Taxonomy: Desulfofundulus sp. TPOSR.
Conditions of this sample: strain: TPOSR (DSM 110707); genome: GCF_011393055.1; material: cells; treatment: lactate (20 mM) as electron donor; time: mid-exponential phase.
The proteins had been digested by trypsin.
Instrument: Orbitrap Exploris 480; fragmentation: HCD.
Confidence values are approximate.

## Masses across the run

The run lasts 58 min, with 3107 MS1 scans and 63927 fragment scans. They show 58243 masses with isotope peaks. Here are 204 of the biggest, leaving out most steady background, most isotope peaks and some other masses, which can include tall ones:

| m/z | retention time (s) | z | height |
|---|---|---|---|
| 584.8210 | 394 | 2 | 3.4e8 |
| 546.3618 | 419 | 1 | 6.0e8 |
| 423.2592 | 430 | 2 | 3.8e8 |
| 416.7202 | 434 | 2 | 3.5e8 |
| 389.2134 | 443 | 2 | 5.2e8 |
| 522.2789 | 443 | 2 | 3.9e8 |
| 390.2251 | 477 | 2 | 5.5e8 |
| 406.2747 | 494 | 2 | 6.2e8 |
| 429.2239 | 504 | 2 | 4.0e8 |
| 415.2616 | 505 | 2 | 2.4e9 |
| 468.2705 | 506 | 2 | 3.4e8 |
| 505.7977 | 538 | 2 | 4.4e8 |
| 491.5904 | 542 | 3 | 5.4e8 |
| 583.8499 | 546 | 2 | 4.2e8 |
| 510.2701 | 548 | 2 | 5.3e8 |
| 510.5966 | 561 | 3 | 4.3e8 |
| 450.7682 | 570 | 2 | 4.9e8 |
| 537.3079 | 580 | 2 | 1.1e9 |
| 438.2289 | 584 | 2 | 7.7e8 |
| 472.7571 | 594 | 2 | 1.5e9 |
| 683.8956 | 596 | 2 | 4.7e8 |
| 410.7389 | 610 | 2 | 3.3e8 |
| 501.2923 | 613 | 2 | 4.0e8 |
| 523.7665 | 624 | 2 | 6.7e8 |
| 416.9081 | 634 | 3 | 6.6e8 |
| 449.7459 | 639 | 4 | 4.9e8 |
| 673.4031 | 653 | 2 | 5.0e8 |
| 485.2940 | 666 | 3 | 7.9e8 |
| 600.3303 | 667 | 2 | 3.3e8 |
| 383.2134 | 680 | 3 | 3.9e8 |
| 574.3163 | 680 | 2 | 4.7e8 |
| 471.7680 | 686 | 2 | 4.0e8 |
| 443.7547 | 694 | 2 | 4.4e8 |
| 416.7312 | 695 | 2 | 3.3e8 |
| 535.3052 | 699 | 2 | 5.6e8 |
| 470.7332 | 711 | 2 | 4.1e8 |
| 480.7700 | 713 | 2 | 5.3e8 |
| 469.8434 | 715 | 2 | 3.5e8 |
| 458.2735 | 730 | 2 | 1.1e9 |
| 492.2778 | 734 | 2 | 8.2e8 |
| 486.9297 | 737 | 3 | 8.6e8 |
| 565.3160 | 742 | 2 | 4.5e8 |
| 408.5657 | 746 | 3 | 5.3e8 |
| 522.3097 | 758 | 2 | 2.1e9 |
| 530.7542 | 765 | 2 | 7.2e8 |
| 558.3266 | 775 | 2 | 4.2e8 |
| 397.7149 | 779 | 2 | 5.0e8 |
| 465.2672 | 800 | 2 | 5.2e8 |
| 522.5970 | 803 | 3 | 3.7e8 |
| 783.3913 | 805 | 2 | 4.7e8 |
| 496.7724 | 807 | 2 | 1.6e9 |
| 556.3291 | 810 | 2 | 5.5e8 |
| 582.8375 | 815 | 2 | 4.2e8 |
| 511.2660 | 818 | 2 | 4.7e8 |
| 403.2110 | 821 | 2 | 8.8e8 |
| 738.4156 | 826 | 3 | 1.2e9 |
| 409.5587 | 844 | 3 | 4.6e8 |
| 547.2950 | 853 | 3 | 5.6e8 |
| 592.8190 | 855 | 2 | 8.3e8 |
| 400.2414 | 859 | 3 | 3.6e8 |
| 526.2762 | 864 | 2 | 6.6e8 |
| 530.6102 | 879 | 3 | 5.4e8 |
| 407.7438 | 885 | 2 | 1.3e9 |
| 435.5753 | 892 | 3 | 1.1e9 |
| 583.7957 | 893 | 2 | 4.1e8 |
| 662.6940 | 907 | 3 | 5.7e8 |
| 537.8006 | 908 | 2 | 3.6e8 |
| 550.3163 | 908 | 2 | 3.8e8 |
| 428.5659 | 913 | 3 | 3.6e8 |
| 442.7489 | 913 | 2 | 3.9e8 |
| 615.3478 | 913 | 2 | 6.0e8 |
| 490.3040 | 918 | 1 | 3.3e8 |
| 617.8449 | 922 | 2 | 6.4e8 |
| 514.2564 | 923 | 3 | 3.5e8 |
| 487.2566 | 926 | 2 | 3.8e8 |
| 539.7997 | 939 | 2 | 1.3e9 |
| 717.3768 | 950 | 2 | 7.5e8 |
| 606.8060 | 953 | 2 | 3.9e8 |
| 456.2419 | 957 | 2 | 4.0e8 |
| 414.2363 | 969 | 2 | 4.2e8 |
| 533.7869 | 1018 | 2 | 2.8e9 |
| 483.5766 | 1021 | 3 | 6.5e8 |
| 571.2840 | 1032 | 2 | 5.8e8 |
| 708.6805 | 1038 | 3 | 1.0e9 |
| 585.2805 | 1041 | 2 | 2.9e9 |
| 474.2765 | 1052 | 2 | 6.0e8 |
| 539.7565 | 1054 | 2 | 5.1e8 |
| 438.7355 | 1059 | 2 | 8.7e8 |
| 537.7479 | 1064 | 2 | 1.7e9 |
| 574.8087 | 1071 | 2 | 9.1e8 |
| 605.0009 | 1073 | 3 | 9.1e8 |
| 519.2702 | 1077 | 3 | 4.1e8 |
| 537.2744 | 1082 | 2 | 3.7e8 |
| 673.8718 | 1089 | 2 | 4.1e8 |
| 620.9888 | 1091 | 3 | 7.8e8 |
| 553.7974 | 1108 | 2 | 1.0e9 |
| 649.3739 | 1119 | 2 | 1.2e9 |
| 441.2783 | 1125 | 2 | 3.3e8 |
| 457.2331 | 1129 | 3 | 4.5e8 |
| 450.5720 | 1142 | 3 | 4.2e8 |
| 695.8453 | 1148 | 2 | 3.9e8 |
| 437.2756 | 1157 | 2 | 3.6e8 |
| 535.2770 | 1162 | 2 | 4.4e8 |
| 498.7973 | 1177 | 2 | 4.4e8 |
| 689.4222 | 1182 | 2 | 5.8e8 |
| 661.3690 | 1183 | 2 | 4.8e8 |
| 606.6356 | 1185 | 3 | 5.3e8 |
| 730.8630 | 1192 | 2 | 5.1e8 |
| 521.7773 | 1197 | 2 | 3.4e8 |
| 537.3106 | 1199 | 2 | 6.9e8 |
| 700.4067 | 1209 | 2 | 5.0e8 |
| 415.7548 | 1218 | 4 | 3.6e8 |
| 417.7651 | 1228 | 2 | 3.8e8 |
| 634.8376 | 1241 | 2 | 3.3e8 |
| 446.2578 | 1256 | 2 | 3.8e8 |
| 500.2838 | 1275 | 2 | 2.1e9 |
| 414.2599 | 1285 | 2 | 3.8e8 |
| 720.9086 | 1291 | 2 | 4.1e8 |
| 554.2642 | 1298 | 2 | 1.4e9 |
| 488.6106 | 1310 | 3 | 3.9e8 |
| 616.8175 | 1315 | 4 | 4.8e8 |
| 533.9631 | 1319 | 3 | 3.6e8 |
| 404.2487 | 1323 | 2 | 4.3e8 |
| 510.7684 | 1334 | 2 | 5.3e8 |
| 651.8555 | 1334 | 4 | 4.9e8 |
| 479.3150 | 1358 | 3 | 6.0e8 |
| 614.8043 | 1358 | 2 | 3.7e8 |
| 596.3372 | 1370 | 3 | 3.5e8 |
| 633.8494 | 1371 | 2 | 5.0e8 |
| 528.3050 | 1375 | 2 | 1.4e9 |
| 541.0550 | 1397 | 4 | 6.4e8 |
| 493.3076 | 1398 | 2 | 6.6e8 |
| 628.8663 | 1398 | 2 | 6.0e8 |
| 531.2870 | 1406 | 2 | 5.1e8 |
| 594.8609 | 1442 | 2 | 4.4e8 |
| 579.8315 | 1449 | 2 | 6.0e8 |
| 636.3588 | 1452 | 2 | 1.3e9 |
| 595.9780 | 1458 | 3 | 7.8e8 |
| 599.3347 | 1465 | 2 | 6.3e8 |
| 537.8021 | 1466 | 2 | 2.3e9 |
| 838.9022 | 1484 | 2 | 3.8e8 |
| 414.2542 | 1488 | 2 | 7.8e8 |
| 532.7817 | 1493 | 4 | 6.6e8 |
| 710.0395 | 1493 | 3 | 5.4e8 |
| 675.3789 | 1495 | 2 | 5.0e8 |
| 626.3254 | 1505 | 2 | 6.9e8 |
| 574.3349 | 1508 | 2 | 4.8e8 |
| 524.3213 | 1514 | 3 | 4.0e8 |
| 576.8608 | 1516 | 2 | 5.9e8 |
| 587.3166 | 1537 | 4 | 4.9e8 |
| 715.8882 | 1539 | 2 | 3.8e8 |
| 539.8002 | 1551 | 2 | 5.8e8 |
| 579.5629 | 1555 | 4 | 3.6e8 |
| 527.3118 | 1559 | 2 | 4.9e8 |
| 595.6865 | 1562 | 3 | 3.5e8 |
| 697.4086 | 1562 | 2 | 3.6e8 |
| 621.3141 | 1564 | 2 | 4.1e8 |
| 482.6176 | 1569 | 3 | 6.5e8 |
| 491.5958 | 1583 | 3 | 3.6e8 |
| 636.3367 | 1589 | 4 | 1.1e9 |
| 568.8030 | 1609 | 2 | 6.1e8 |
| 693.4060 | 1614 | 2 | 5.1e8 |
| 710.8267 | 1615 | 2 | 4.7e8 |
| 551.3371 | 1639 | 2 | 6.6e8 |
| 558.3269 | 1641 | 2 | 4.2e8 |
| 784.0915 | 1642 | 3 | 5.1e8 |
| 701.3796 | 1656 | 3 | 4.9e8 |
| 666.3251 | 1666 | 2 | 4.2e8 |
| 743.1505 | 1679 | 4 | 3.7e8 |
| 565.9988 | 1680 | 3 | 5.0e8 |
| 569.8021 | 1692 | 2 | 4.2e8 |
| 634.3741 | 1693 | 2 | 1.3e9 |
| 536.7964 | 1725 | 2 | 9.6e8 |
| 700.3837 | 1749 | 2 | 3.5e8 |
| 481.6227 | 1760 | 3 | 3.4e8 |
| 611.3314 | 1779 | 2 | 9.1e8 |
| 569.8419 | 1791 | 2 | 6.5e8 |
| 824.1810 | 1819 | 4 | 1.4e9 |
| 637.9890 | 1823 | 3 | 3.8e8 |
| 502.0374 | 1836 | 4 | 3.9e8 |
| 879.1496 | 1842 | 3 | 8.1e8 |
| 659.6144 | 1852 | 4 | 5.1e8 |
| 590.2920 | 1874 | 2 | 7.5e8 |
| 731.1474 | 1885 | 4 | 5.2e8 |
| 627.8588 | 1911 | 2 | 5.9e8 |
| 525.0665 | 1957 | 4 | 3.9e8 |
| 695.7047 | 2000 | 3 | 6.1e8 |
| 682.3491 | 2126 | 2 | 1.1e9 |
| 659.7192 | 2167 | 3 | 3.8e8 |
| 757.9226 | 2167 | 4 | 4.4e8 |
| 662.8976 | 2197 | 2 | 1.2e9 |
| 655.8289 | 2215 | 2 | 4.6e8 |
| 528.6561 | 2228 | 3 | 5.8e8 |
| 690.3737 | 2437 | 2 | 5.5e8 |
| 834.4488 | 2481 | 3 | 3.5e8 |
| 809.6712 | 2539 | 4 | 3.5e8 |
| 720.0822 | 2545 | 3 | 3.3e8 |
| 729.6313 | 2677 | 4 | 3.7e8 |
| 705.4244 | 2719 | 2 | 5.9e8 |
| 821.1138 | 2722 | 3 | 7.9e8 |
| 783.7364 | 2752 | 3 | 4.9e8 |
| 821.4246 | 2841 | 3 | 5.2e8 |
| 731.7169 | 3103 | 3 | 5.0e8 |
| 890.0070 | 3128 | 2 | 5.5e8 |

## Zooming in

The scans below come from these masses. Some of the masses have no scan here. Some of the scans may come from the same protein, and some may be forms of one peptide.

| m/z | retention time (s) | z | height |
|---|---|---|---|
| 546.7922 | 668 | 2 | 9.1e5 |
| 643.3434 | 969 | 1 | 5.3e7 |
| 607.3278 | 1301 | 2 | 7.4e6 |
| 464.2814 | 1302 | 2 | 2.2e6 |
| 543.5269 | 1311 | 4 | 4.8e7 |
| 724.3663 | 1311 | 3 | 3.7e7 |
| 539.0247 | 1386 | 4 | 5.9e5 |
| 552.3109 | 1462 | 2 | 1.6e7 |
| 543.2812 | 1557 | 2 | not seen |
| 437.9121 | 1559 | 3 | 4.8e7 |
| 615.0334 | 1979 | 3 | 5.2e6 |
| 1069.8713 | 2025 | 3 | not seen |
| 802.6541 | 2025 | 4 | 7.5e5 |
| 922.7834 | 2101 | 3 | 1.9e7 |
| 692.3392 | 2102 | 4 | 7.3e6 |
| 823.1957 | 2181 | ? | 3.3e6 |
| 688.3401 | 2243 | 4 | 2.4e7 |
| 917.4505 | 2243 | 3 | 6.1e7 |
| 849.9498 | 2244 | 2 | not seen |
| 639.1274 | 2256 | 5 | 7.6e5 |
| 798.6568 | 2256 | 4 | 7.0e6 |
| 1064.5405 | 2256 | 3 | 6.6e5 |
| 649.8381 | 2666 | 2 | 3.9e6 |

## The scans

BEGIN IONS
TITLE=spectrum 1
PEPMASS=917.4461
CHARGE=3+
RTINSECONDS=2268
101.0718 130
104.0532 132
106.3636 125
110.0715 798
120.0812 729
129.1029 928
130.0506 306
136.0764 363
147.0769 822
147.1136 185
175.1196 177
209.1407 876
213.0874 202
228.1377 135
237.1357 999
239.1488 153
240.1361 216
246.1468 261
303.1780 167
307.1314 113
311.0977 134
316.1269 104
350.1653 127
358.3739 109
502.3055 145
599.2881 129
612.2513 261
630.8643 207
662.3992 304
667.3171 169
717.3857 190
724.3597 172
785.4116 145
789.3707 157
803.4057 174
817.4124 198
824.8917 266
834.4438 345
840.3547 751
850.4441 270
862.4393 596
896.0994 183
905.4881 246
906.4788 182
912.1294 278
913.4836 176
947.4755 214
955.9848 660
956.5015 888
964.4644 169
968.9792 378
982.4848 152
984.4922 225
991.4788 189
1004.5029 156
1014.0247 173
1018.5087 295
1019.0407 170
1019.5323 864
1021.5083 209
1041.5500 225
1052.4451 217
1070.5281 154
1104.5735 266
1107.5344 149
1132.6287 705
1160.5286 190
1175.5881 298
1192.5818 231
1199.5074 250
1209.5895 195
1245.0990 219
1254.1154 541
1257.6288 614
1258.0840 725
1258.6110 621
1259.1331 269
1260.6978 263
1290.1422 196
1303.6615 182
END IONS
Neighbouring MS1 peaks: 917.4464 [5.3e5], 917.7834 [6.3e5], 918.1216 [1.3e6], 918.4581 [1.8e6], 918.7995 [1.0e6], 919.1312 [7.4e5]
Suggested sequence: HVMEDLDPDFYQKINAGDFIVAGR
ID confidence: very strong
Other possibilities: none close
From: 3-isopropylmalate dehydratase small subunit (leuD, A0A1M6IT39, Desulfofundulus thermosubterraneus)
Fragment assignments:
101.0718 → imm Q
104.0532 → imm M
110.0715 → imm H
120.0812 → imm F
136.0764 → imm Y
175.1196 → y1
209.1407 → a2
237.1357 → b2
303.1780 → y3
350.1653 → b3-18
612.2513 → b5
630.8643 → y12^2
662.3992 → y6
817.4124 → y8-17
834.4438 → y8
840.3547 → b7
905.4881 → y9
947.4755 → y17-17^2
955.9848 → y17^2
1004.5029 → y18-18^2
1019.5323 → y10
1052.4451 → b9
1132.6287 → y11
1199.5074 → b10
1260.6978 → y12

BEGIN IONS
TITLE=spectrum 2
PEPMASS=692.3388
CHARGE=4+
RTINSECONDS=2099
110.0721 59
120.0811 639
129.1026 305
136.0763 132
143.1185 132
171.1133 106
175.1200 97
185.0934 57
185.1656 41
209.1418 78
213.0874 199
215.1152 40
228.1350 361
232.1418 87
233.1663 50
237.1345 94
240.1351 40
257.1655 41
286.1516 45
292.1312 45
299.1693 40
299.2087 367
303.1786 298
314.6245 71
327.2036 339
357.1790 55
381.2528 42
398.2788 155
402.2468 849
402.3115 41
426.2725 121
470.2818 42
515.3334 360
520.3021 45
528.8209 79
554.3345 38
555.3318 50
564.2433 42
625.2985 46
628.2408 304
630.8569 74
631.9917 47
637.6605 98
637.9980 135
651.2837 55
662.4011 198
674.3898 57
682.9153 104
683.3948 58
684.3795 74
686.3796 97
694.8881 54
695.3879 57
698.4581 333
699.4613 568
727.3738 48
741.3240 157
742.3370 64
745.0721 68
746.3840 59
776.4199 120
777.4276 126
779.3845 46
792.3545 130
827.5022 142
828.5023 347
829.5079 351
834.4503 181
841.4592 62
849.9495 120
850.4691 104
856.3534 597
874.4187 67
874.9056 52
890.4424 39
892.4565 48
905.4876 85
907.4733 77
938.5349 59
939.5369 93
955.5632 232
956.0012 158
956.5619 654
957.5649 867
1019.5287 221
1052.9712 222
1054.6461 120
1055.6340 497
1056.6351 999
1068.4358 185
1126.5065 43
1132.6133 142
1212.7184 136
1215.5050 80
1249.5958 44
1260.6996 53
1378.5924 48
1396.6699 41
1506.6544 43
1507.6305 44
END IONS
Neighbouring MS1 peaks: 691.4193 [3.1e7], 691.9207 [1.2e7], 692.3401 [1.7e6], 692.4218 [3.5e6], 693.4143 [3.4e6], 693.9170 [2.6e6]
Against scan 1, this peptide measures about 16.01 Da heavier. Shared peaks include that scan's y6, y8, y9, y10, y11, y12, y12^2 and y17^2. Shifted by that mass: that scan's b7 to 856.3534, b9 to 1068.4358, b10 to 1215.5050.
Suggested sequence: HVM(+15.99)EDLDPDFYQKINAGDFIVAGR
ID confidence: very strong
Other possibilities: none close
From: 3-isopropylmalate dehydratase small subunit (leuD, A0A1M6IT39, Desulfofundulus thermosubterraneus)
Fragment assignments:
110.0721 → imm H
120.0811 → imm F
136.0763 → imm Y
175.1200 → y1
209.1418 → a2
215.1152 → y2-17
228.1350 → int. VAG
232.1418 → y2
237.1345 → b2
286.1516 → y3-17
303.1786 → y3
314.6245 → b5^2
402.2468 → y4
515.3334 → y5
564.2433 → b5-64
628.2408 → b5
630.8569 → y12^2
637.6605 → y17^3
637.9980 → y17^3 iso1
651.2837 → int. PDFYQ
662.4011 → y6
686.3796 → y13-17^2
694.8881 → y13^2
695.3879 → y13^2 iso1
741.3240 → b6
776.4199 → y14^2
777.4276 → y7
792.3545 → b7-64
834.4503 → y8
849.9495 → y15^2
856.3534 → b7
905.4876 → y9
907.4733 → y16^2
956.0012 → y17^2
1019.5287 → y10
1052.9712 → b18^2
1068.4358 → b9
1126.5065 → b19^2
1132.6133 → y11
1215.5050 → b10
1260.6996 → y12

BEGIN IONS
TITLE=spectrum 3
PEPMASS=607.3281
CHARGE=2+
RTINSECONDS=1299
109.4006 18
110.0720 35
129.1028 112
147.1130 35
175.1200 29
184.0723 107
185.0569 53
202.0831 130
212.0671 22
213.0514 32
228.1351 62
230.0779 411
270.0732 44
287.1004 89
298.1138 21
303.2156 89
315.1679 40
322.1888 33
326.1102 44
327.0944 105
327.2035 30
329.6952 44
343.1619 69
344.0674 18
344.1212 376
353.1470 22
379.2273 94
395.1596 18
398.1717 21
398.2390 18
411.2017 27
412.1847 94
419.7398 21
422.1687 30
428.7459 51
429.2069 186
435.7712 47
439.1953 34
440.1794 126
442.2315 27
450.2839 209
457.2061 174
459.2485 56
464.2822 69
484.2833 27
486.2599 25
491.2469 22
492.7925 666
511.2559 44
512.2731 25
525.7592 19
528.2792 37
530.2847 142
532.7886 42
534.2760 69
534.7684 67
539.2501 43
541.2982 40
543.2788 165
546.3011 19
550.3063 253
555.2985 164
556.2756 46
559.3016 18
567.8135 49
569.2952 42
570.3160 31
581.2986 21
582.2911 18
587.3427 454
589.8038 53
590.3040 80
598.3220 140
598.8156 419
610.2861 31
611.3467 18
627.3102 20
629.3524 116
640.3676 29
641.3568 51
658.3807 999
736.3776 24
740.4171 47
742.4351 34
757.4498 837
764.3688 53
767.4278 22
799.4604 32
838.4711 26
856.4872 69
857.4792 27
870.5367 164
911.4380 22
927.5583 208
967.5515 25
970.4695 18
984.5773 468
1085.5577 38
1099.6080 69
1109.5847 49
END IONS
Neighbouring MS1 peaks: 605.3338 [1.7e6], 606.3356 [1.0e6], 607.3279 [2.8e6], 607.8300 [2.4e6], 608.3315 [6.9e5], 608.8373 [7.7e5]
Suggested sequence: NDGGLVAHFRK
ID confidence: very strong
Other possibilities: none close
From: 3-isopropylmalate dehydratase small subunit (leuD, A0A1M6IT39, Desulfofundulus thermosubterraneus)
Fragment assignments:
110.0720 → imm H
129.1028 → y1-18
147.1130 → y1
202.0831 → a2
212.0671 → b2-18
213.0514 → b2-17
228.1351 → int. GGL
230.0779 → b2
270.0732 → b3-17
287.1004 → b3
303.2156 → y2
326.1102 → b4-18
327.0944 → b4-17
327.2035 → int. GGLV
329.6952 → y5^2
343.1619 → int. DGGL
344.1212 → b4
379.2273 → y6^2
435.7712 → y7^2
439.1953 → b5-18
440.1794 → b5-17
450.2839 → y3
457.2061 → b5
464.2822 → y8^2
484.2833 → y9-17^2
492.7925 → y9^2
512.2731 → int. AHFR
525.7592 → b10-17^2
528.2792 → a6
534.2760 → b10^2
539.2501 → b6-17
541.2982 → y10-18^2
550.3063 → y10^2
556.2756 → b6
570.3160 → y4-17
587.3427 → y4
598.3220 → prec-18^2
598.8156 → prec-17^2
610.2861 → b7-17
627.3102 → b7
641.3568 → y5-17
658.3807 → y5
736.3776 → a8
740.4171 → y6-17
757.4498 → y6
764.3688 → b8
870.5367 → y7
911.4380 → b9
927.5583 → y8
967.5515 → y9-17
984.5773 → y9
1099.6080 → y10

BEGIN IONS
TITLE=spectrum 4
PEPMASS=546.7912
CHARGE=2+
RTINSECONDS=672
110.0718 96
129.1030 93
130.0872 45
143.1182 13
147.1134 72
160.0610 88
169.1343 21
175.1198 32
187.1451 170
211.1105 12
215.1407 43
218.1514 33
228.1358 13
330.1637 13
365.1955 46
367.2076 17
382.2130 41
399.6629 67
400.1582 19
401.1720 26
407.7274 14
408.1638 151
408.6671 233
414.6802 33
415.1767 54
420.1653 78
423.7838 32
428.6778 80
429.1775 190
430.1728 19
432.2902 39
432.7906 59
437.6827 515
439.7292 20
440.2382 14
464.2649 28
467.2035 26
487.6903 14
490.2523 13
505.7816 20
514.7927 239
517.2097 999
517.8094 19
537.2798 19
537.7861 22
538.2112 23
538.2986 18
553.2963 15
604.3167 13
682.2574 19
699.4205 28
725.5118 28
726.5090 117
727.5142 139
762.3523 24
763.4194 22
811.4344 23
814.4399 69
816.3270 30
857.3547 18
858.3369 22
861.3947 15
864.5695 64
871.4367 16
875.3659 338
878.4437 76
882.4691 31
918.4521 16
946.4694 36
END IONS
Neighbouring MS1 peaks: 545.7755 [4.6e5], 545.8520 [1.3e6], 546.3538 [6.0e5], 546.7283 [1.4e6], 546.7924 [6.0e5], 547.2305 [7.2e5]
Suggested sequence: TLDM(+15.99)RELAK
ID confidence: strong
Other possibilities: none close
From: 3-isopropylmalate dehydratase small subunit (leuD, A0A1M6IT39, Desulfofundulus thermosubterraneus)
Fragment assignments:
129.1030 → y1-18
130.0872 → y1-17
147.1134 → y1
187.1451 → a2
215.1407 → b2
218.1514 → y2
330.1637 → b3
382.2130 → y6^2
407.7274 → y7-64^2
439.7292 → y7^2
514.7927 → prec-64^2
537.7861 → prec-18^2
699.4205 → y6-64
762.3523 → b6
763.4194 → y6
811.4344 → b7-64
878.4437 → y7
882.4691 → b8-64
946.4694 → b8

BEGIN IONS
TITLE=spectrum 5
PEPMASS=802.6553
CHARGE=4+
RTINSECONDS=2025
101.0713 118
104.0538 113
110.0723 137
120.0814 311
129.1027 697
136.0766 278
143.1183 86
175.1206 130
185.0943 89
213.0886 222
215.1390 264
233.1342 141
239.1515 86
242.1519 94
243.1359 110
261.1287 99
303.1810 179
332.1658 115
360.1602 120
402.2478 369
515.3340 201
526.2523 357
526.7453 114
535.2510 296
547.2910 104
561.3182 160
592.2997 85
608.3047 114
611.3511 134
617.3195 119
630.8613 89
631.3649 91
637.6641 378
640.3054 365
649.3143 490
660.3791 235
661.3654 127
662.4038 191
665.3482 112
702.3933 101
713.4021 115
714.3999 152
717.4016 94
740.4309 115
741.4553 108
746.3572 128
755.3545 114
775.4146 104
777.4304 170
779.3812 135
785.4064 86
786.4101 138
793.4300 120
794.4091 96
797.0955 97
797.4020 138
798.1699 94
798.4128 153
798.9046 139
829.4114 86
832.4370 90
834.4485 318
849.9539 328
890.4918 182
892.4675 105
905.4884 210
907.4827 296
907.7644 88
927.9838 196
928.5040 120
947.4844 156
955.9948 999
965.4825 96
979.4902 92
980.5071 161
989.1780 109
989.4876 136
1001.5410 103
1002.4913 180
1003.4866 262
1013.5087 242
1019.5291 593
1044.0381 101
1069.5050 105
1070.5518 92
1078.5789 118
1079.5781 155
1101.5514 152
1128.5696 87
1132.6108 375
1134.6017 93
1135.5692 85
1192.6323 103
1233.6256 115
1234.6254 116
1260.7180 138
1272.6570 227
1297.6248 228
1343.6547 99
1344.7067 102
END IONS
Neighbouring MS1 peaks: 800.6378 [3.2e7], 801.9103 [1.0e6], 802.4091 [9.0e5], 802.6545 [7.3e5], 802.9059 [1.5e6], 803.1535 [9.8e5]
Against scan 2, this peptide measures about 441.27 Da heavier. Recurring here: that scan's y10, y11, y12, y12^2, y15^2, y16^2, y17^2 and y17^3. Shifted by that mass, divided by the ion's charge: scan 2's b5 to 1069.5050 (b9 here), b5^2 to 535.2510 (b9^2 here), b7 to 1297.6248 (b11 here).
Suggested sequence: ELAKHVM(+15.99)EDLDPDFYQKINAGDFIVAGR
ID confidence: very strong
Other possibilities: none close
From: 3-isopropylmalate dehydratase small subunit (leuD, A0A1M6IT39, Desulfofundulus thermosubterraneus)
Fragment assignments:
101.0713 → imm Q
104.0538 → imm M
110.0723 → imm H
120.0814 → imm F
136.0766 → imm Y
175.1206 → y1
185.0943 → int. DP-28
213.0886 → int. DP
215.1390 → a2
243.1359 → b2
303.1810 → y3
360.1602 → int. PDF
402.2478 → y4
515.3340 → y5
526.2523 → b9-18^2
526.7453 → b9-17^2
535.2510 → b9^2
561.3182 → b5-18
630.8613 → y12^2
631.3649 → y12^2 iso1
637.6641 → y17^3
640.3054 → b11-18^2
649.3143 → b11^2
660.3791 → b6-18
661.3654 → b6-17
662.4038 → y6
746.3572 → b13-18^2
755.3545 → b13^2
777.4304 → y7
779.3812 → int. PDFYQK
798.4128 → prec-17^4
834.4485 → y8
849.9539 → y15^2
905.4884 → y9
907.4827 → y16^2
947.4844 → y17-17^2
955.9948 → y17^2
965.4825 → y25^3
989.1780 → y26^3
1001.5410 → y10-18
1002.4913 → y10-17
1013.5087 → y18^2
1019.5291 → y10
1069.5050 → b9
1132.6108 → y11
1233.6256 → b11-64
1234.6254 → b11-64 iso1
1260.7180 → y12
1297.6248 → b11

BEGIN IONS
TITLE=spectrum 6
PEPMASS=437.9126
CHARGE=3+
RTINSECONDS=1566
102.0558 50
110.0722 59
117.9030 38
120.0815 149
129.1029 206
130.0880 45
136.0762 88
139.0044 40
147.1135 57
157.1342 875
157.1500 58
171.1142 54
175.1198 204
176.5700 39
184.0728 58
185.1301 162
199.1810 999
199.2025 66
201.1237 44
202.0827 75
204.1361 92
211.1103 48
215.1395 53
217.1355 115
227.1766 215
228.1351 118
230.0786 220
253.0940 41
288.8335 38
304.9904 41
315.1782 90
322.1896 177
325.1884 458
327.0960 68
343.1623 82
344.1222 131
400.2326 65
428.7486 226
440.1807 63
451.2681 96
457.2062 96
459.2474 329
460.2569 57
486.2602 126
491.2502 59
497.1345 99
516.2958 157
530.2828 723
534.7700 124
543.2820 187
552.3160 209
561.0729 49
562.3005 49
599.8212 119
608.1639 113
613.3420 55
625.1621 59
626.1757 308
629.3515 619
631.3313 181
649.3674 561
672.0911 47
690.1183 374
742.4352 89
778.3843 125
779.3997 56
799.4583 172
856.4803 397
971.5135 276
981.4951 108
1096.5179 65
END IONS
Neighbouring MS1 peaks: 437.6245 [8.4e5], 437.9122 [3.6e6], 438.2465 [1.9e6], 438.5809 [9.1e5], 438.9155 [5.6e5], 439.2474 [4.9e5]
Suggested sequence: ILNDGGLVAHFR
ID confidence: very strong
Other possibilities: none close
From: 3-isopropylmalate dehydratase small subunit (leuD, A0A1M6IT39, Desulfofundulus thermosubterraneus)
Fragment assignments:
110.0722 → imm H
120.0815 → imm F
171.1142 → int. GL
175.1198 → y1
199.1810 → a2
202.0827 → int. ND-28
227.1766 → b2
228.1351 → int. LN
230.0786 → int. ND
315.1782 → y5^2
322.1896 → y2
343.1623 → int. LND
344.1222 → int. NDGG
400.2326 → y7^2
428.7486 → y8^2
459.2474 → y3
486.2602 → y9^2
530.2828 → y4
534.7700 → y10-17^2
543.2820 → y10^2
599.8212 → y11^2
629.3515 → y5
742.4352 → y6
799.4583 → y7
856.4803 → y8
971.5135 → y9

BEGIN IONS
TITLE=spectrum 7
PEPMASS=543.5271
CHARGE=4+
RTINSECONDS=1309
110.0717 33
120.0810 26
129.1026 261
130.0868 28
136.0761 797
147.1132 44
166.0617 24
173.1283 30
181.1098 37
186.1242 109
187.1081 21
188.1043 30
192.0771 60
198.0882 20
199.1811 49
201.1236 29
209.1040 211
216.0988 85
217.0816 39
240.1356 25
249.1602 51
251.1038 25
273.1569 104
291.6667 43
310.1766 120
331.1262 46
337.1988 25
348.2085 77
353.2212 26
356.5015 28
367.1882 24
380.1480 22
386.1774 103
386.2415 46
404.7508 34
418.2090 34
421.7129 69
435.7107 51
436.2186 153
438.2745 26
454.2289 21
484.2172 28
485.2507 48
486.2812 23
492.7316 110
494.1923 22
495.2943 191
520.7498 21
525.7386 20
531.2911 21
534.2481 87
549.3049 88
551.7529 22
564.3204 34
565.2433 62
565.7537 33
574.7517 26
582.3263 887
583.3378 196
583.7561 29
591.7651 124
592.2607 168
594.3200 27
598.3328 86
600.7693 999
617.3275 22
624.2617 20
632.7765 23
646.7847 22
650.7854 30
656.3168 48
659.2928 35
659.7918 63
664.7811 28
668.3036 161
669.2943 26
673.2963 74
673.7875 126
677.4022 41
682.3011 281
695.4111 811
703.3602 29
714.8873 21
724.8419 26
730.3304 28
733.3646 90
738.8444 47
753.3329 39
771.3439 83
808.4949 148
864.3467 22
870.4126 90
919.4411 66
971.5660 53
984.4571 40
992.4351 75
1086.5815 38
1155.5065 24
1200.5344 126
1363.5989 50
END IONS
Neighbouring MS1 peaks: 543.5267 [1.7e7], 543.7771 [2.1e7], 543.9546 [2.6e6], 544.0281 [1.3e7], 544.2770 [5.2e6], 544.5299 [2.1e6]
Suggested sequence: AHKFGDDVNTDYIISGKYK
ID confidence: very strong
Other possibilities: none close
From: 3-isopropylmalate dehydratase small subunit (leuD, A0A1M6IT39, Desulfofundulus thermosubterraneus)
Fragment assignments:
110.0717 → imm H
120.0810 → imm F
129.1026 → y1-18
130.0868 → y1-17
136.0761 → imm Y
147.1132 → y1
173.1283 → int. IS-28
181.1098 → a2
186.1242 → int. GK
188.1043 → int. NT-28
198.0882 → int. NT-18
201.1236 → int. IS
209.1040 → b2
216.0988 → int. NT
217.0816 → int. TD
273.1569 → int. SGK
291.6667 → y5^2
310.1766 → y2
331.1262 → int. NTD
337.1988 → b3
348.2085 → y6^2
380.1480 → int. TDY
386.1774 → b7^2
386.2415 → int. ISGK
404.7508 → y7^2
435.7107 → b8^2
436.2186 → int. SGKY
438.2745 → y3
484.2172 → b9-17^2
486.2812 → y8^2
492.7316 → b9^2
494.1923 → int. NTDY
495.2943 → y4
534.2481 → b10-18^2
564.3204 → y5-18
582.3263 → y5
591.7651 → b11-18^2
592.2607 → b11-17^2
594.3200 → y10^2
600.7693 → b11^2
656.3168 → b6
673.2963 → b12-18^2
673.7875 → b12-17^2
677.4022 → y6-18
682.3011 → b12^2
695.4111 → y6
730.3304 → b13-17^2
738.8444 → b13^2
753.3329 → b7-18
771.3439 → b7
808.4949 → y7
870.4126 → b8
971.5660 → y8
984.4571 → b9
1086.5815 → y9
1200.5344 → b11
1363.5989 → b12

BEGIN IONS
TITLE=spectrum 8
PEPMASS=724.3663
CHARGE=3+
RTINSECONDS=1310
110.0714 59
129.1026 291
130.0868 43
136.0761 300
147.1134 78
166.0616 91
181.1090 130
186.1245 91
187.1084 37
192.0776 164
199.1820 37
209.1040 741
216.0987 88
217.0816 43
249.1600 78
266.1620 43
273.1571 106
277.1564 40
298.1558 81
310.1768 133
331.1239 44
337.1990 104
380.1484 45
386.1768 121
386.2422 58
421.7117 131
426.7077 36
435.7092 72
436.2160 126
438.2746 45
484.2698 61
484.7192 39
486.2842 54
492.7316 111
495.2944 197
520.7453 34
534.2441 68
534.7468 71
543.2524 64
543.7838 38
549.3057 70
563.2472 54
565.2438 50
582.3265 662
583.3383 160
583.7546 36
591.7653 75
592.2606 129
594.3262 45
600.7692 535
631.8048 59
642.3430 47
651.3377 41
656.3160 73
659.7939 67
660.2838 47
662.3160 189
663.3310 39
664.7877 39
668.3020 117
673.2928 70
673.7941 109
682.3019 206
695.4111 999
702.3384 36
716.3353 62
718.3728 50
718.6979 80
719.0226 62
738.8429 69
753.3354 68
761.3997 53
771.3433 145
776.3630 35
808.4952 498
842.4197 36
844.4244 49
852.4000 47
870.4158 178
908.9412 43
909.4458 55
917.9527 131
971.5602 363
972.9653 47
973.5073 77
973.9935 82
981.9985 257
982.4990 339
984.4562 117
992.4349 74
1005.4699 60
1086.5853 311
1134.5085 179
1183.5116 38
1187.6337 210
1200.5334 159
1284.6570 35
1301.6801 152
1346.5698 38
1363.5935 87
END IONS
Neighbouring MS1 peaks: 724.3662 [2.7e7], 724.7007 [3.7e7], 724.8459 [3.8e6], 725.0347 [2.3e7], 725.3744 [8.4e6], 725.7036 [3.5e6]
Same neutral mass as scan 7, at another charge and at about the same time. The peaks in common include that scan's y4, y5, y6, y7, y8, y8^2, y9 and y10^2.
Suggested sequence: AHKFGDDVNTDYIISGKYK
ID confidence: very strong
Other possibilities: none close
From: 3-isopropylmalate dehydratase small subunit (leuD, A0A1M6IT39, Desulfofundulus thermosubterraneus)
Fragment assignments:
110.0714 → imm H
129.1026 → y1-18
130.0868 → y1-17
136.0761 → imm Y
147.1134 → y1
181.1090 → a2
186.1245 → int. GK
209.1040 → b2
216.0987 → int. NT
217.0816 → int. TD
249.1600 → int. YI-28
266.1620 → int. HK
273.1571 → int. SGK
277.1564 → int. YI
310.1768 → y2
331.1239 → int. NTD
337.1990 → b3
380.1484 → int. TDY
386.1768 → b7^2
386.2422 → int. ISGK
426.7077 → b8-18^2
435.7092 → b8^2
438.2746 → y3
484.2698 → b4
486.2842 → y8^2
492.7316 → b9^2
495.2944 → y4
534.7468 → b10-17^2
543.2524 → b10^2
582.3265 → y5
591.7653 → b11-18^2
592.2606 → b11-17^2
594.3262 → y10^2
600.7692 → b11^2
642.3430 → y11-18^2
651.3377 → y11^2
656.3160 → b6
673.2928 → b12-18^2
673.7941 → b12-17^2
682.3019 → b12^2
695.4111 → y6
738.8429 → b13^2
753.3354 → b7-18
771.3433 → b7
808.4952 → y7
842.4197 → a8
852.4000 → b8-18
870.4158 → b8
908.9412 → y16-18^2
909.4458 → y16-18^2 iso1
917.9527 → y16^2
971.5602 → y8
981.9985 → y17^2
982.4990 → y17^2 iso1
984.4562 → b9
1086.5853 → y9
1183.5116 → b11-17
1187.6337 → y10
1200.5334 → b11
1284.6570 → y11-17
1301.6801 → y11
1346.5698 → b12-17
1363.5935 → b12

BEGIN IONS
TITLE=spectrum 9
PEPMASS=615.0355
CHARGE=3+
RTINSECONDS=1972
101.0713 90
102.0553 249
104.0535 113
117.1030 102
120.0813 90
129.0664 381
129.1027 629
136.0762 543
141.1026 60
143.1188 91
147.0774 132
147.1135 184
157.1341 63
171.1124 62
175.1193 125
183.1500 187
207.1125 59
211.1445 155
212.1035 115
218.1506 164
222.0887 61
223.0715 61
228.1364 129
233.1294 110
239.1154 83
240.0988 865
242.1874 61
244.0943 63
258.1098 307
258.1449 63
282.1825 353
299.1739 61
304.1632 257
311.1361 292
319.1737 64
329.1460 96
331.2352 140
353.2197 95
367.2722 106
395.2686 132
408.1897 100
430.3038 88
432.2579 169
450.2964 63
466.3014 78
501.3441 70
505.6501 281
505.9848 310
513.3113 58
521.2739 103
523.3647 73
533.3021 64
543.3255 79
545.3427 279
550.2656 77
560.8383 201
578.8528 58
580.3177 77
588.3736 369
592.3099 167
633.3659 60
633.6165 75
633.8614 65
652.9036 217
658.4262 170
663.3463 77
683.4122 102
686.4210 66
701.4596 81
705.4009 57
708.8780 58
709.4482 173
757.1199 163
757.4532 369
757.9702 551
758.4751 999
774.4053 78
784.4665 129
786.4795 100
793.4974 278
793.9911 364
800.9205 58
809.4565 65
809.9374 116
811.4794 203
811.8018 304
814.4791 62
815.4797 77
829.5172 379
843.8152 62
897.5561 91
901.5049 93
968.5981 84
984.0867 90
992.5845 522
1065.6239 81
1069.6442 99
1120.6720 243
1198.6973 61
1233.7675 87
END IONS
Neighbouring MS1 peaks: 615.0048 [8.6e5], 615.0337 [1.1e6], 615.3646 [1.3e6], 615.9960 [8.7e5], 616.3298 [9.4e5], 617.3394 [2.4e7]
Suggested sequence: EQAPLAIKYAGISAVLAK
ID confidence: strong
Other possibilities: none close
From: 3-isopropylmalate dehydratase small subunit (leuD, A0A1M6IT39, Desulfofundulus thermosubterraneus)
Fragment assignments:
101.0713 → imm Q
102.0553 → a1
129.0664 → int. AG
129.1027 → y1-18
136.0762 → imm Y
143.1188 → int. GI-28
147.1135 → y1
171.1124 → int. GI
183.1500 → int. PL-28
211.1445 → int. PL
218.1506 → y2
240.0988 → b2-18
242.1874 → int. IK
258.1098 → b2
258.1449 → int. GIS
282.1825 → int. APL
311.1361 → b3-18
329.1460 → b3
331.2352 → y3
353.2197 → int. APLA
395.2686 → int. PLAI
408.1897 → b4-18
430.3038 → y4
501.3441 → y5
505.6501 → y15^3
505.9848 → y15^3 iso1
521.2739 → b5-18
523.3647 → int. PLAIK
560.8383 → y11^2
588.3736 → y6
592.3099 → b6-18
652.9036 → y13^2
701.4596 → y7
705.4009 → b7-18
709.4482 → y14^2
757.9702 → y15^2
758.4751 → y8
793.4974 → y16^2
829.5172 → y9
992.5845 → y10
1120.6720 → y11
1233.7675 → y12

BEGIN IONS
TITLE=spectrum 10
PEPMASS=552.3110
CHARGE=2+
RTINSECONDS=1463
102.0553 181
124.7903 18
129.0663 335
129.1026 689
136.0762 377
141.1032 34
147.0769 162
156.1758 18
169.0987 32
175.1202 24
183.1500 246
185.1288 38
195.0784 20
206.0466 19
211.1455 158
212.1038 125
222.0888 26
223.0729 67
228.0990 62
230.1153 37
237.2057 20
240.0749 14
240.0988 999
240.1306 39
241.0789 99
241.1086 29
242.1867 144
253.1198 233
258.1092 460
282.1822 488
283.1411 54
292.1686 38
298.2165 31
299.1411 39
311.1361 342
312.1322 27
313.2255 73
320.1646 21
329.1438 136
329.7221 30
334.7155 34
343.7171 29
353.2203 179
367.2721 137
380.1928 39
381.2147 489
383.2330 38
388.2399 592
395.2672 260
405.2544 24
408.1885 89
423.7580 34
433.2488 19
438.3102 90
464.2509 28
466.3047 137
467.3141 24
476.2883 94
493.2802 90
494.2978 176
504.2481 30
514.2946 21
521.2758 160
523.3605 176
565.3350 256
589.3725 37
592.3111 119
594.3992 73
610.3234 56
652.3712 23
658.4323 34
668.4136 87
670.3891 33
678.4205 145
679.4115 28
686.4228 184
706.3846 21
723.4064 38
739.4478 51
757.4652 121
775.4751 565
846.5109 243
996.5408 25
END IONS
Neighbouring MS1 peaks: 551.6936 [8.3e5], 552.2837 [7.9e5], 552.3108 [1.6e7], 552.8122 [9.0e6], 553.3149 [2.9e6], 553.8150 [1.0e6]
Relative to scan 9, the neutral mass is about 739.48 Da lighter. The peaks in common include that scan's b2 and b3. Moved by the same mass, divided by the ion's charge: that scan's y12 to 494.2978 (y4 here), y15^2 to 388.2399 (y7^2 here), y16^2 to 423.7580 (y8^2 here).
Suggested sequence: EQAPLAIKYA
ID confidence: very strong
Other possibilities: none close
From: 3-isopropylmalate dehydratase small subunit (leuD, A0A1M6IT39, Desulfofundulus thermosubterraneus)
Fragment assignments:
102.0553 → a1
136.0762 → imm Y
141.1032 → int. AP-28
169.0987 → int. AP
183.1500 → int. PL-28
185.1288 → int. LA
211.1455 → int. PL
230.1153 → a2
240.0988 → b2-18
241.0789 → b2-17
242.1867 → int. IK
253.1198 → y2
258.1092 → b2
282.1822 → int. APL
292.1686 → int. KY
311.1361 → b3-18
313.2255 → int. AIK
329.1438 → b3
353.2203 → int. APLA
381.2147 → y3
388.2399 → y7^2
395.2672 → int. PLAI
408.1885 → b4-18
423.7580 → y8^2
476.2883 → y4-18
494.2978 → y4
521.2758 → b5-18
523.3605 → int. PLAIK
565.3350 → y5
592.3111 → b6-18
610.3234 → b6
678.4205 → y6
686.4228 → int. PLAIKY
706.3846 → b7-17
723.4064 → b7
775.4751 → y7
846.5109 → y8

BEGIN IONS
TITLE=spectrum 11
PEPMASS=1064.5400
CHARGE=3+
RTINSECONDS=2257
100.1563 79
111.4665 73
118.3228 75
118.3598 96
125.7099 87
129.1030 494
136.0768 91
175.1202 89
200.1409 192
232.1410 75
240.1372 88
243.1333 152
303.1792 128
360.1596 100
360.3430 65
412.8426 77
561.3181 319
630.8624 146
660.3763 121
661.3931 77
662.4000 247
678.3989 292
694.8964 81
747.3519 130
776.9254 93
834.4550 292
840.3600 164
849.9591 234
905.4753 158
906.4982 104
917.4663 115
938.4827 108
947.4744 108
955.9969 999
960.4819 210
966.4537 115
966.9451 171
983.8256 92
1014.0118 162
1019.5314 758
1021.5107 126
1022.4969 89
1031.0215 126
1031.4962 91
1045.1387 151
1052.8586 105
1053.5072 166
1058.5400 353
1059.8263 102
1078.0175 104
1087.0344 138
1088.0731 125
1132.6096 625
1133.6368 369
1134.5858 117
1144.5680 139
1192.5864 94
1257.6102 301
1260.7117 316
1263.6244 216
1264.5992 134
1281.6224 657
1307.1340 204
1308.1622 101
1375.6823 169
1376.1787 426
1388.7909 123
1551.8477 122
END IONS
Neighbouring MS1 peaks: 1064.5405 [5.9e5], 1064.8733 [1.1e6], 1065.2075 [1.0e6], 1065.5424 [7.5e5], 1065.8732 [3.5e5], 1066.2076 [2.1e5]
Relative to scan 5, the neutral mass is about 15.99 Da lighter. Shared peaks include that scan's y8, y9, y10, y11, y12, y12^2, y15^2 and y17^2. Moved by the same mass, divided by the ion's charge: scan 5's b9 to 1053.5072, b11 to 1281.6224, b13^2 to 747.3519, y26^3 to 983.8256.
Suggested sequence: ELAKHVMEDLDPDFYQKINAGDFIVAGR
ID confidence: very strong
Other possibilities: none close
From: 3-isopropylmalate dehydratase small subunit (leuD, A0A1M6IT39, Desulfofundulus thermosubterraneus)
Fragment assignments:
136.0768 → imm Y
175.1202 → y1
200.1409 → int. AK
232.1410 → y2
243.1333 → b2
303.1792 → y3
360.1596 → int. VME
561.3181 → b5-18
630.8624 → y12^2
660.3763 → b6-18
662.4000 → y6
678.3989 → b6
694.8964 → y13^2
747.3519 → b13^2
834.4550 → y8
849.9591 → y15^2
905.4753 → y9
938.4827 → b8
947.4744 → y17-17^2
955.9969 → y17^2
966.4537 → b16^2
983.8256 → y26^3
1019.5314 → y10
1021.5107 → b17-18^2
1053.5072 → b9
1058.5400 → prec-18^3
1078.0175 → b18-18^2
1087.0344 → b18^2
1132.6096 → y11
1257.6102 → y22^2
1260.7117 → y12
1263.6244 → b11-18
1264.5992 → b11-17
1281.6224 → b11
1307.1340 → y23^2
1375.6823 → y24^2
1376.1787 → y24^2 iso1
1388.7909 → y13
1551.8477 → y14

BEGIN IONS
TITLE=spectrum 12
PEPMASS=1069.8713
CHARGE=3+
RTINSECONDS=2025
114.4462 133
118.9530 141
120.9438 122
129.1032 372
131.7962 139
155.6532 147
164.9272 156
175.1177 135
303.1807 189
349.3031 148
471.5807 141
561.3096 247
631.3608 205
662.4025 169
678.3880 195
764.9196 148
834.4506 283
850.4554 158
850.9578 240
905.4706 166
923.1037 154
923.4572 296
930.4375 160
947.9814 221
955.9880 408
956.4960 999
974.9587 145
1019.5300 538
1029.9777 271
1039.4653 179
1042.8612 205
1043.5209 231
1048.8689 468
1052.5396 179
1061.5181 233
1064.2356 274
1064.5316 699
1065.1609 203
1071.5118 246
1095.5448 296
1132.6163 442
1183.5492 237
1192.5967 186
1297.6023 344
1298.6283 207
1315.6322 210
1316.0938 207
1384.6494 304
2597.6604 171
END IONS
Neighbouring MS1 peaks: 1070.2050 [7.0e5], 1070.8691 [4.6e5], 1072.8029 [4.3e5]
The same neutral mass as scan 5, at another charge and at about the same time. Shared peaks include that scan's y1, y3, y6, y8, y9, y10, y11 and y17^2.
Suggested sequence: ELAKHVM(+15.99)EDLDPDFYQKINAGDFIVAGR
ID confidence: strong
Other possibilities: none close
From: 3-isopropylmalate dehydratase small subunit (leuD, A0A1M6IT39, Desulfofundulus thermosubterraneus)
Fragment assignments:
175.1177 → y1
303.1807 → y3
561.3096 → b5-18
662.4025 → y6
678.3880 → b6
834.4506 → y8
905.4706 → y9
955.9880 → y17^2
1019.5300 → y10
1029.9777 → b17-17^2
1061.5181 → y19-17^2
1132.6163 → y11
1183.5492 → y21-17^2
1297.6023 → b11

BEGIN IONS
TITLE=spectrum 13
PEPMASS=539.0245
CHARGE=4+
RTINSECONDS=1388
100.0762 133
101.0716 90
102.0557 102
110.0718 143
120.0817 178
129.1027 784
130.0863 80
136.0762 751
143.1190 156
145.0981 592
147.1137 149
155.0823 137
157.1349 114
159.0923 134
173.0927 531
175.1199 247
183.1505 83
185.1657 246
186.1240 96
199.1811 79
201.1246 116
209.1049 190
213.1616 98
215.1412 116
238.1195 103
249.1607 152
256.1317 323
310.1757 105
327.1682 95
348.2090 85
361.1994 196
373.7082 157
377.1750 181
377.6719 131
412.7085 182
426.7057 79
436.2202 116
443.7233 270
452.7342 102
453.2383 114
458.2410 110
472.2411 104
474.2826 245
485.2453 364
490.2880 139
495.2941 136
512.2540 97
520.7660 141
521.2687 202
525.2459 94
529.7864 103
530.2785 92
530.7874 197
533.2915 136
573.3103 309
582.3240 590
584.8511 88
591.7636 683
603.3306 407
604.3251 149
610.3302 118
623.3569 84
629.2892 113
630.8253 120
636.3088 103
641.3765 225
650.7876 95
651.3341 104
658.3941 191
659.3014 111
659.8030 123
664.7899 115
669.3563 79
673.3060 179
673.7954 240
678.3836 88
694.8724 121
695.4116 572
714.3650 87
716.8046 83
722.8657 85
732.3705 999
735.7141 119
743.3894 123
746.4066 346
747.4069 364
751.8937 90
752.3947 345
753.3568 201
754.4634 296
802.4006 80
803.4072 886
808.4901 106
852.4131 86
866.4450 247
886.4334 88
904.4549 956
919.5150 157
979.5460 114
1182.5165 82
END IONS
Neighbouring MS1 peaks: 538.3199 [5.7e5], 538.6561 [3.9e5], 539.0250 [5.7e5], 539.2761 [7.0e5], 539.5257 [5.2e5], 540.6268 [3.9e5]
Suggested sequence: AHKFGD(-18.01)DVNTDYIISGKYK
ID confidence: weak
Other possibilities: AHKFGDD(-18.01)VNTDYIISGKYK - weak
From: 3-isopropylmalate dehydratase small subunit (leuD, A0A1M6IT39, Desulfofundulus thermosubterraneus)
Fragment assignments, assuming the first:
110.0718 → imm H
120.0817 → imm F
129.1027 → y1-18
130.0863 → y1-17
136.0762 → imm Y
147.1137 → y1
209.1049 → b2
310.1757 → y2
348.2090 → y6^2
377.1750 → b7^2
426.7057 → b8^2
436.2202 → int. SGKY
495.2941 → y4
525.2459 → b10-18^2
582.3240 → y5
591.7636 → b11^2
651.3341 → y11^2
664.7899 → b12-17^2
673.3060 → b12^2
678.3836 → y6-17
695.4116 → y6
808.4901 → y7
852.4131 → b8
1182.5165 → b11

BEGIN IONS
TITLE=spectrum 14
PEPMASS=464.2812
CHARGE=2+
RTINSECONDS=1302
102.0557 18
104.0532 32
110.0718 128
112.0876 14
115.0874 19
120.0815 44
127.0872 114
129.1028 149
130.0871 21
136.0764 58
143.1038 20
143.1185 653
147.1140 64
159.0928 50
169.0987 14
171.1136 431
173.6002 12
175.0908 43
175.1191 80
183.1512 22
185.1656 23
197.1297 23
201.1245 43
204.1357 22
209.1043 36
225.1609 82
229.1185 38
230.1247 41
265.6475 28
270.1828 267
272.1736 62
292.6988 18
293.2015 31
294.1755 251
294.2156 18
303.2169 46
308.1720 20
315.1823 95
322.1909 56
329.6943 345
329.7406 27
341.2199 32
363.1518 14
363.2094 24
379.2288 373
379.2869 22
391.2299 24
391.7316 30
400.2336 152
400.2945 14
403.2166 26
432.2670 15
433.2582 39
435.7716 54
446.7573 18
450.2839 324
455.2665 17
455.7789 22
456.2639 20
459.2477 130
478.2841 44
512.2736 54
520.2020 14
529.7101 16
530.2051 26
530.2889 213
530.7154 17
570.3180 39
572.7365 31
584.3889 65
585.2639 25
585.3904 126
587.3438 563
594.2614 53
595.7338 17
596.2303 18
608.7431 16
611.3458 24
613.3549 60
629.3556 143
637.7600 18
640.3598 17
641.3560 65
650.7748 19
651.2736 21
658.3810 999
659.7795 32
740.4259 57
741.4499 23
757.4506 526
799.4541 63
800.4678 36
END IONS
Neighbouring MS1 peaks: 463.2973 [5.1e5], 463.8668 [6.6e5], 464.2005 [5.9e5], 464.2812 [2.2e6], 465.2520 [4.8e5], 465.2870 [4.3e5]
Against scan 3, this peptide measures about 286.09 Da lighter. The two peak together, so the shorter may have broken off the longer in the ion source. Recurring here: scan 3's y2, y3, y4, y5, y5^2, y6, y6^2 and y7^2. Shifted by that mass, divided by the ion's charge: scan 3's b5 to 171.1136 (b2 here), b6 to 270.1828 (b3 here), b7 to 341.2199 (b4 here), b8 to 478.2841 (b5 here), b10^2 to 391.2299 (b7^2 here).
Suggested sequence: GLVAHFRK
ID confidence: very strong
Other possibilities: none close
From: 3-isopropylmalate dehydratase small subunit (leuD, A0A1M6IT39, Desulfofundulus thermosubterraneus)
Fragment assignments:
110.0718 → imm H
112.0876 → imm R-17
120.0815 → imm F
129.1028 → y1-18
130.0871 → y1-17
143.1185 → a2
147.1140 → y1
171.1136 → b2
209.1043 → int. AH
270.1828 → b3
294.1755 → y4^2
303.2169 → y2
308.1720 → int. VAH
329.6943 → y5^2
341.2199 → b4
379.2288 → y6^2
391.2299 → b7^2
433.2582 → y3-17
435.7716 → y7^2
450.2839 → y3
478.2841 → b5
512.2736 → int. AHFR
570.3180 → y4-17
587.3438 → y4
641.3560 → y5-17
658.3810 → y5
740.4259 → y6-17
757.4506 → y6

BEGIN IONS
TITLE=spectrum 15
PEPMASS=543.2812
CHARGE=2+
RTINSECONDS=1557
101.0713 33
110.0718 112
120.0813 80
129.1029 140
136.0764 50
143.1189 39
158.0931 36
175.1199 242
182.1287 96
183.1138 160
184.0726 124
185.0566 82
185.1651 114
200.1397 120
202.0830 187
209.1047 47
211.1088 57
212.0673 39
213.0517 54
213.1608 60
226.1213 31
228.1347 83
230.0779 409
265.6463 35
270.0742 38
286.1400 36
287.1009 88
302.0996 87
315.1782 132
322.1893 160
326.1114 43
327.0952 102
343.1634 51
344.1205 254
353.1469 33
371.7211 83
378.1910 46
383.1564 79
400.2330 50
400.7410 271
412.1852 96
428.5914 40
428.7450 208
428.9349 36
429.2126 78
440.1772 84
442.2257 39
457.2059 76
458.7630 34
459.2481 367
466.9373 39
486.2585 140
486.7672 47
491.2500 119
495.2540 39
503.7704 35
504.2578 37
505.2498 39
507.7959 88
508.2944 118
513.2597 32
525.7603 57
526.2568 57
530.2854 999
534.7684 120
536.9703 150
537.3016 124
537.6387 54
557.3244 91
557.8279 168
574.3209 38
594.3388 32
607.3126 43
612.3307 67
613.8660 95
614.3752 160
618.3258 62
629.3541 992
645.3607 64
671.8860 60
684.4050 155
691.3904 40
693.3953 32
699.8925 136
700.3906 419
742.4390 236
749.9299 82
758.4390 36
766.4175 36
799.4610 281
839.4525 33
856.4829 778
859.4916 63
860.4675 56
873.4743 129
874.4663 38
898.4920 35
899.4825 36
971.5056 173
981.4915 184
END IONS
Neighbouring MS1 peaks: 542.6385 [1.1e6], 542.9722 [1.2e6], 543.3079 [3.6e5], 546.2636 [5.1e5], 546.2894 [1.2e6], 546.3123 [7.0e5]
Relative to scan 3, this peptide measures about 128.09 Da lighter. The peaks in common include that scan's b2, b3, b4 and b5. Moved by the same mass: scan 3's y2 to 175.1199 (y1 here), y3 to 322.1893 (y2 here), y4 to 459.2481 (y3 here), y5 to 530.2854 (y4 here), y6 to 629.3541 (y5 here).
Suggested sequence: NDGGLVAHFR
ID confidence: very strong
Other possibilities: none close
From: 3-isopropylmalate dehydratase small subunit (leuD, A0A1M6IT39, Desulfofundulus thermosubterraneus)
Fragment assignments:
110.0718 → imm H
120.0813 → imm F
158.0931 → y1-17
175.1199 → y1
185.1651 → int. LV-28
202.0830 → a2
209.1047 → int. AH
212.0673 → b2-18
213.0517 → b2-17
213.1608 → int. LV
228.1347 → int. GGL
230.0779 → b2
270.0742 → b3-17
287.1009 → b3
315.1782 → y5^2
322.1893 → y2
326.1114 → b4-18
327.0952 → b4-17
343.1634 → int. DGGL
344.1205 → b4
371.7211 → y6^2
400.2330 → y7^2
428.7450 → y8^2
429.2126 → a5
440.1772 → b5-17
442.2257 → y3-17
457.2059 → b5
459.2481 → y3
486.2585 → y9^2
513.2597 → y4-17
530.2854 → y4
534.7684 → prec-17^2
612.3307 → y5-17
629.3541 → y5
742.4390 → y6
799.4610 → y7
839.4525 → y8-17
856.4829 → y8
971.5056 → y9

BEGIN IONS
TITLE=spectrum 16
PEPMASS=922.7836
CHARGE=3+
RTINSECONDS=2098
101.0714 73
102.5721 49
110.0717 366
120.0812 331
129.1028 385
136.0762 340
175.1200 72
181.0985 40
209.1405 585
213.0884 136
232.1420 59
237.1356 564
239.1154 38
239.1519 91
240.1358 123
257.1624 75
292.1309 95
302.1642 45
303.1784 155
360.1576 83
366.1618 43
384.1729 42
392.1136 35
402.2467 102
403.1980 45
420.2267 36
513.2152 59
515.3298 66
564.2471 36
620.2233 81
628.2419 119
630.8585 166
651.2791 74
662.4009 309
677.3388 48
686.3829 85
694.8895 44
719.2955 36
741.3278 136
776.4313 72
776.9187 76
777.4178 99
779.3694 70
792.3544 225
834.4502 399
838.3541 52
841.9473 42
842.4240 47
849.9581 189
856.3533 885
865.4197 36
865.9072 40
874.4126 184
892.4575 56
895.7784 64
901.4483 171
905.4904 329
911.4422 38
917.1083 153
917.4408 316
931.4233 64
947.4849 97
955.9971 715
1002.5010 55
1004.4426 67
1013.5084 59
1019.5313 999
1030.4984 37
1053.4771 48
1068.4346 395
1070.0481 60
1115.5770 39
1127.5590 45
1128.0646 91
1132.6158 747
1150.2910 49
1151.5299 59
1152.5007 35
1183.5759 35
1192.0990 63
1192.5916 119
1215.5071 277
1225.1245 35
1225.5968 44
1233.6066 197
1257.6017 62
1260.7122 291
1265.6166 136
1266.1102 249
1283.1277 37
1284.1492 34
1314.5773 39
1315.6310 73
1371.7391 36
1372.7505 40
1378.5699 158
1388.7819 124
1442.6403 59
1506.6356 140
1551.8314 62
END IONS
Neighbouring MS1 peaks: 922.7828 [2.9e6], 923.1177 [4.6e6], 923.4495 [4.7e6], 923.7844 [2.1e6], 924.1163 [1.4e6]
Same neutral mass as scan 2, in a different charge state and at about the same time. The peaks in common include that scan's y10, y11, y12, y12^2, y13^2, y14^2, y15^2 and y17^2.
Suggested sequence: HVM(+15.99)EDLDPDFYQKINAGDFIVAGR
ID confidence: very strong
Other possibilities: none close
From: 3-isopropylmalate dehydratase small subunit (leuD, A0A1M6IT39, Desulfofundulus thermosubterraneus)
Fragment assignments:
101.0714 → imm Q
110.0717 → imm H
120.0812 → imm F
136.0762 → imm Y
175.1200 → y1
209.1405 → a2
213.0884 → int. DP
232.1420 → y2
237.1356 → b2
257.1624 → int. QK
292.1309 → int. YQ
303.1784 → y3
360.1576 → int. PDF
366.1618 → b3-18
384.1729 → b3
392.1136 → int. M(+15.99)ED
402.2467 → y4
420.2267 → int. YQK
513.2152 → b4
515.3298 → y5
564.2471 → b5-64
628.2419 → b5
630.8585 → y12^2
651.2791 → int. PDFYQ
662.4009 → y6
686.3829 → y13-17^2
694.8895 → y13^2
741.3278 → b6
776.4313 → y14^2
792.3544 → b7-64
834.4502 → y8
838.3541 → b7-18
849.9581 → y15^2
856.3533 → b7
874.4126 → b14^2
901.4483 → prec-64^3
905.4904 → y9
917.1083 → prec-17^3
917.4408 → prec-17^3 iso1
931.4233 → b15^2
947.4849 → y17-17^2
955.9971 → y17^2
1002.5010 → y10-17
1004.4426 → b9-64
1013.5084 → y18^2
1019.5313 → y10
1068.4346 → b9
1070.0481 → y19^2
1115.5770 → y11-17
1127.5590 → y20^2
1128.0646 → y20^2 iso1
1132.6158 → y11
1183.5759 → y21-17^2
1192.0990 → y21^2
1192.5916 → y21^2 iso1
1215.5071 → b10
1233.6066 → y22-64^2
1260.7122 → y12
1265.6166 → y22^2
1266.1102 → y22^2 iso1
1314.5773 → b11-64
1371.7391 → y13-17
1372.7505 → y13-17 iso1
1378.5699 → b11
1388.7819 → y13
1506.6356 → b12
1551.8314 → y14

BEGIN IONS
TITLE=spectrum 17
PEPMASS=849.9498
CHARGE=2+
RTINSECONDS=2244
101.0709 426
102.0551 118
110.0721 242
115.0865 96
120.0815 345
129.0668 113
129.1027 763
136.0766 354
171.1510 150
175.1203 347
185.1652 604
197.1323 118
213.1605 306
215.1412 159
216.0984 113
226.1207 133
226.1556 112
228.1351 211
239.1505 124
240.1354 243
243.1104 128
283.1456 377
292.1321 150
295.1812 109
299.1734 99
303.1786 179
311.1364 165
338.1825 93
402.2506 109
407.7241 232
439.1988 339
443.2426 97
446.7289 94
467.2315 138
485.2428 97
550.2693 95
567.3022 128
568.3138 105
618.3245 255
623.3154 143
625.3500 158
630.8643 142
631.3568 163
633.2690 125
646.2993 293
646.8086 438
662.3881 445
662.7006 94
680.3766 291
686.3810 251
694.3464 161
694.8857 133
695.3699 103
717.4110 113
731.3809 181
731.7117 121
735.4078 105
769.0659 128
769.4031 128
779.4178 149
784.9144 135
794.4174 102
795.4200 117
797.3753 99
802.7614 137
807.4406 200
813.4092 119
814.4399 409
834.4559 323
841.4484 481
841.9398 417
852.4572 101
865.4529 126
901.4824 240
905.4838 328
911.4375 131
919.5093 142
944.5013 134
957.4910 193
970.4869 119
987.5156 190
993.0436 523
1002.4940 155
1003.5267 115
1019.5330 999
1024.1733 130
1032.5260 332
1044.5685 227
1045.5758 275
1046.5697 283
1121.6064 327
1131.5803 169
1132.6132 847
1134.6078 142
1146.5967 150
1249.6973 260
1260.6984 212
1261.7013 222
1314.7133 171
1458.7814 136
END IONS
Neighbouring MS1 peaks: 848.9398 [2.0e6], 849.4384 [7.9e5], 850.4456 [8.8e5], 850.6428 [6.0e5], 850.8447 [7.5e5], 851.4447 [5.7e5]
Compared with scan 1, this peptide measures about 1051.43 Da lighter. Shared peaks include scan 1's y3, y6, y8, y9, y10, y11, y12 and y12^2.
Suggested sequence: FYQKINAGDFIVAGR
ID confidence: strong
Other possibilities: none close
From: 3-isopropylmalate dehydratase small subunit (leuD, A0A1M6IT39, Desulfofundulus thermosubterraneus)
Fragment assignments:
101.0709 → imm Q
120.0815 → imm F
136.0766 → imm Y
175.1203 → y1
228.1351 → int. VAG
243.1104 → int. NAG
283.1456 → a2
299.1734 → int. INA
303.1786 → y3
311.1364 → b2
402.2506 → y4
439.1988 → b3
550.2693 → b4-17
567.3022 → b4
630.8643 → y12^2
662.3881 → y6
680.3766 → b5
686.3810 → y13-17^2
694.8857 → y13^2
794.4174 → b6
834.4559 → y8
841.4484 → prec-17^2
865.4529 → b7
905.4838 → y9
1002.4940 → y10-17
1019.5330 → y10
1132.6132 → y11
1260.6984 → y12
1261.7013 → y12 iso1

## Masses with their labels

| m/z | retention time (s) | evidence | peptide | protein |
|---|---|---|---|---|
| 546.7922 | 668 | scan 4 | TLDM(+15.99)RELAK | leuD |
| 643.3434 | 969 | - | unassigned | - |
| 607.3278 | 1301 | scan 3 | NDGGLVAHFRK | leuD |
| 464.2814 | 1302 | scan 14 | GLVAHFRK | leuD |
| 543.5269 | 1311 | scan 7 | AHKFGDDVNTDYIISGKYK | leuD |
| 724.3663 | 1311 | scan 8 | AHKFGDDVNTDYIISGKYK | leuD |
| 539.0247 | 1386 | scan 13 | AHKFGD(-18.01)DVNTDYIISGKYK (site uncertain) | leuD |
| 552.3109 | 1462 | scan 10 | EQAPLAIKYA | leuD |
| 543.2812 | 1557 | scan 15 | NDGGLVAHFR | leuD |
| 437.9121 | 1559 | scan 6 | ILNDGGLVAHFR | leuD |
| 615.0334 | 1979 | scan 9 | EQAPLAIKYAGISAVLAK | leuD |
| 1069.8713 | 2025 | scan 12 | ELAKHVM(+15.99)EDLDPDFYQKINAGDFIVAGR | leuD |
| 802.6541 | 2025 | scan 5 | ELAKHVM(+15.99)EDLDPDFYQKINAGDFIVAGR | leuD |
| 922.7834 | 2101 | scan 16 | HVM(+15.99)EDLDPDFYQKINAGDFIVAGR | leuD |
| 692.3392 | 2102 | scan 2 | HVM(+15.99)EDLDPDFYQKINAGDFIVAGR | leuD |
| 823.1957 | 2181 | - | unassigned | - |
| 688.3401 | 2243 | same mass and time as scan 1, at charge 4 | HVMEDLDPDFYQKINAGDFIVAGR | leuD |
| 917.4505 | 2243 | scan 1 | HVMEDLDPDFYQKINAGDFIVAGR | leuD |
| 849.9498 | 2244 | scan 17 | FYQKINAGDFIVAGR | leuD |
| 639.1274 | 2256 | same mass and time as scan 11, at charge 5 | ELAKHVMEDLDPDFYQKINAGDFIVAGR | leuD |
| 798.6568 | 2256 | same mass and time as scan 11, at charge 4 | ELAKHVMEDLDPDFYQKINAGDFIVAGR | leuD |
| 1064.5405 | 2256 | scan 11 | ELAKHVMEDLDPDFYQKINAGDFIVAGR | leuD |
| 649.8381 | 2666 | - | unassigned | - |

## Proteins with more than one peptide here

- Scans 1, 2, 3, 4, 5, 6, 7, 8, 9, 10, 11, 12, 13, 14, 15, 16 and 17: 11 peptides of 3-isopropylmalate dehydratase small subunit (leuD, A0A1M6IT39, Desulfofundulus thermosubterraneus). These scans cover residues 7-25, 28-60, 69-86 and 147-159 of its 166 residues.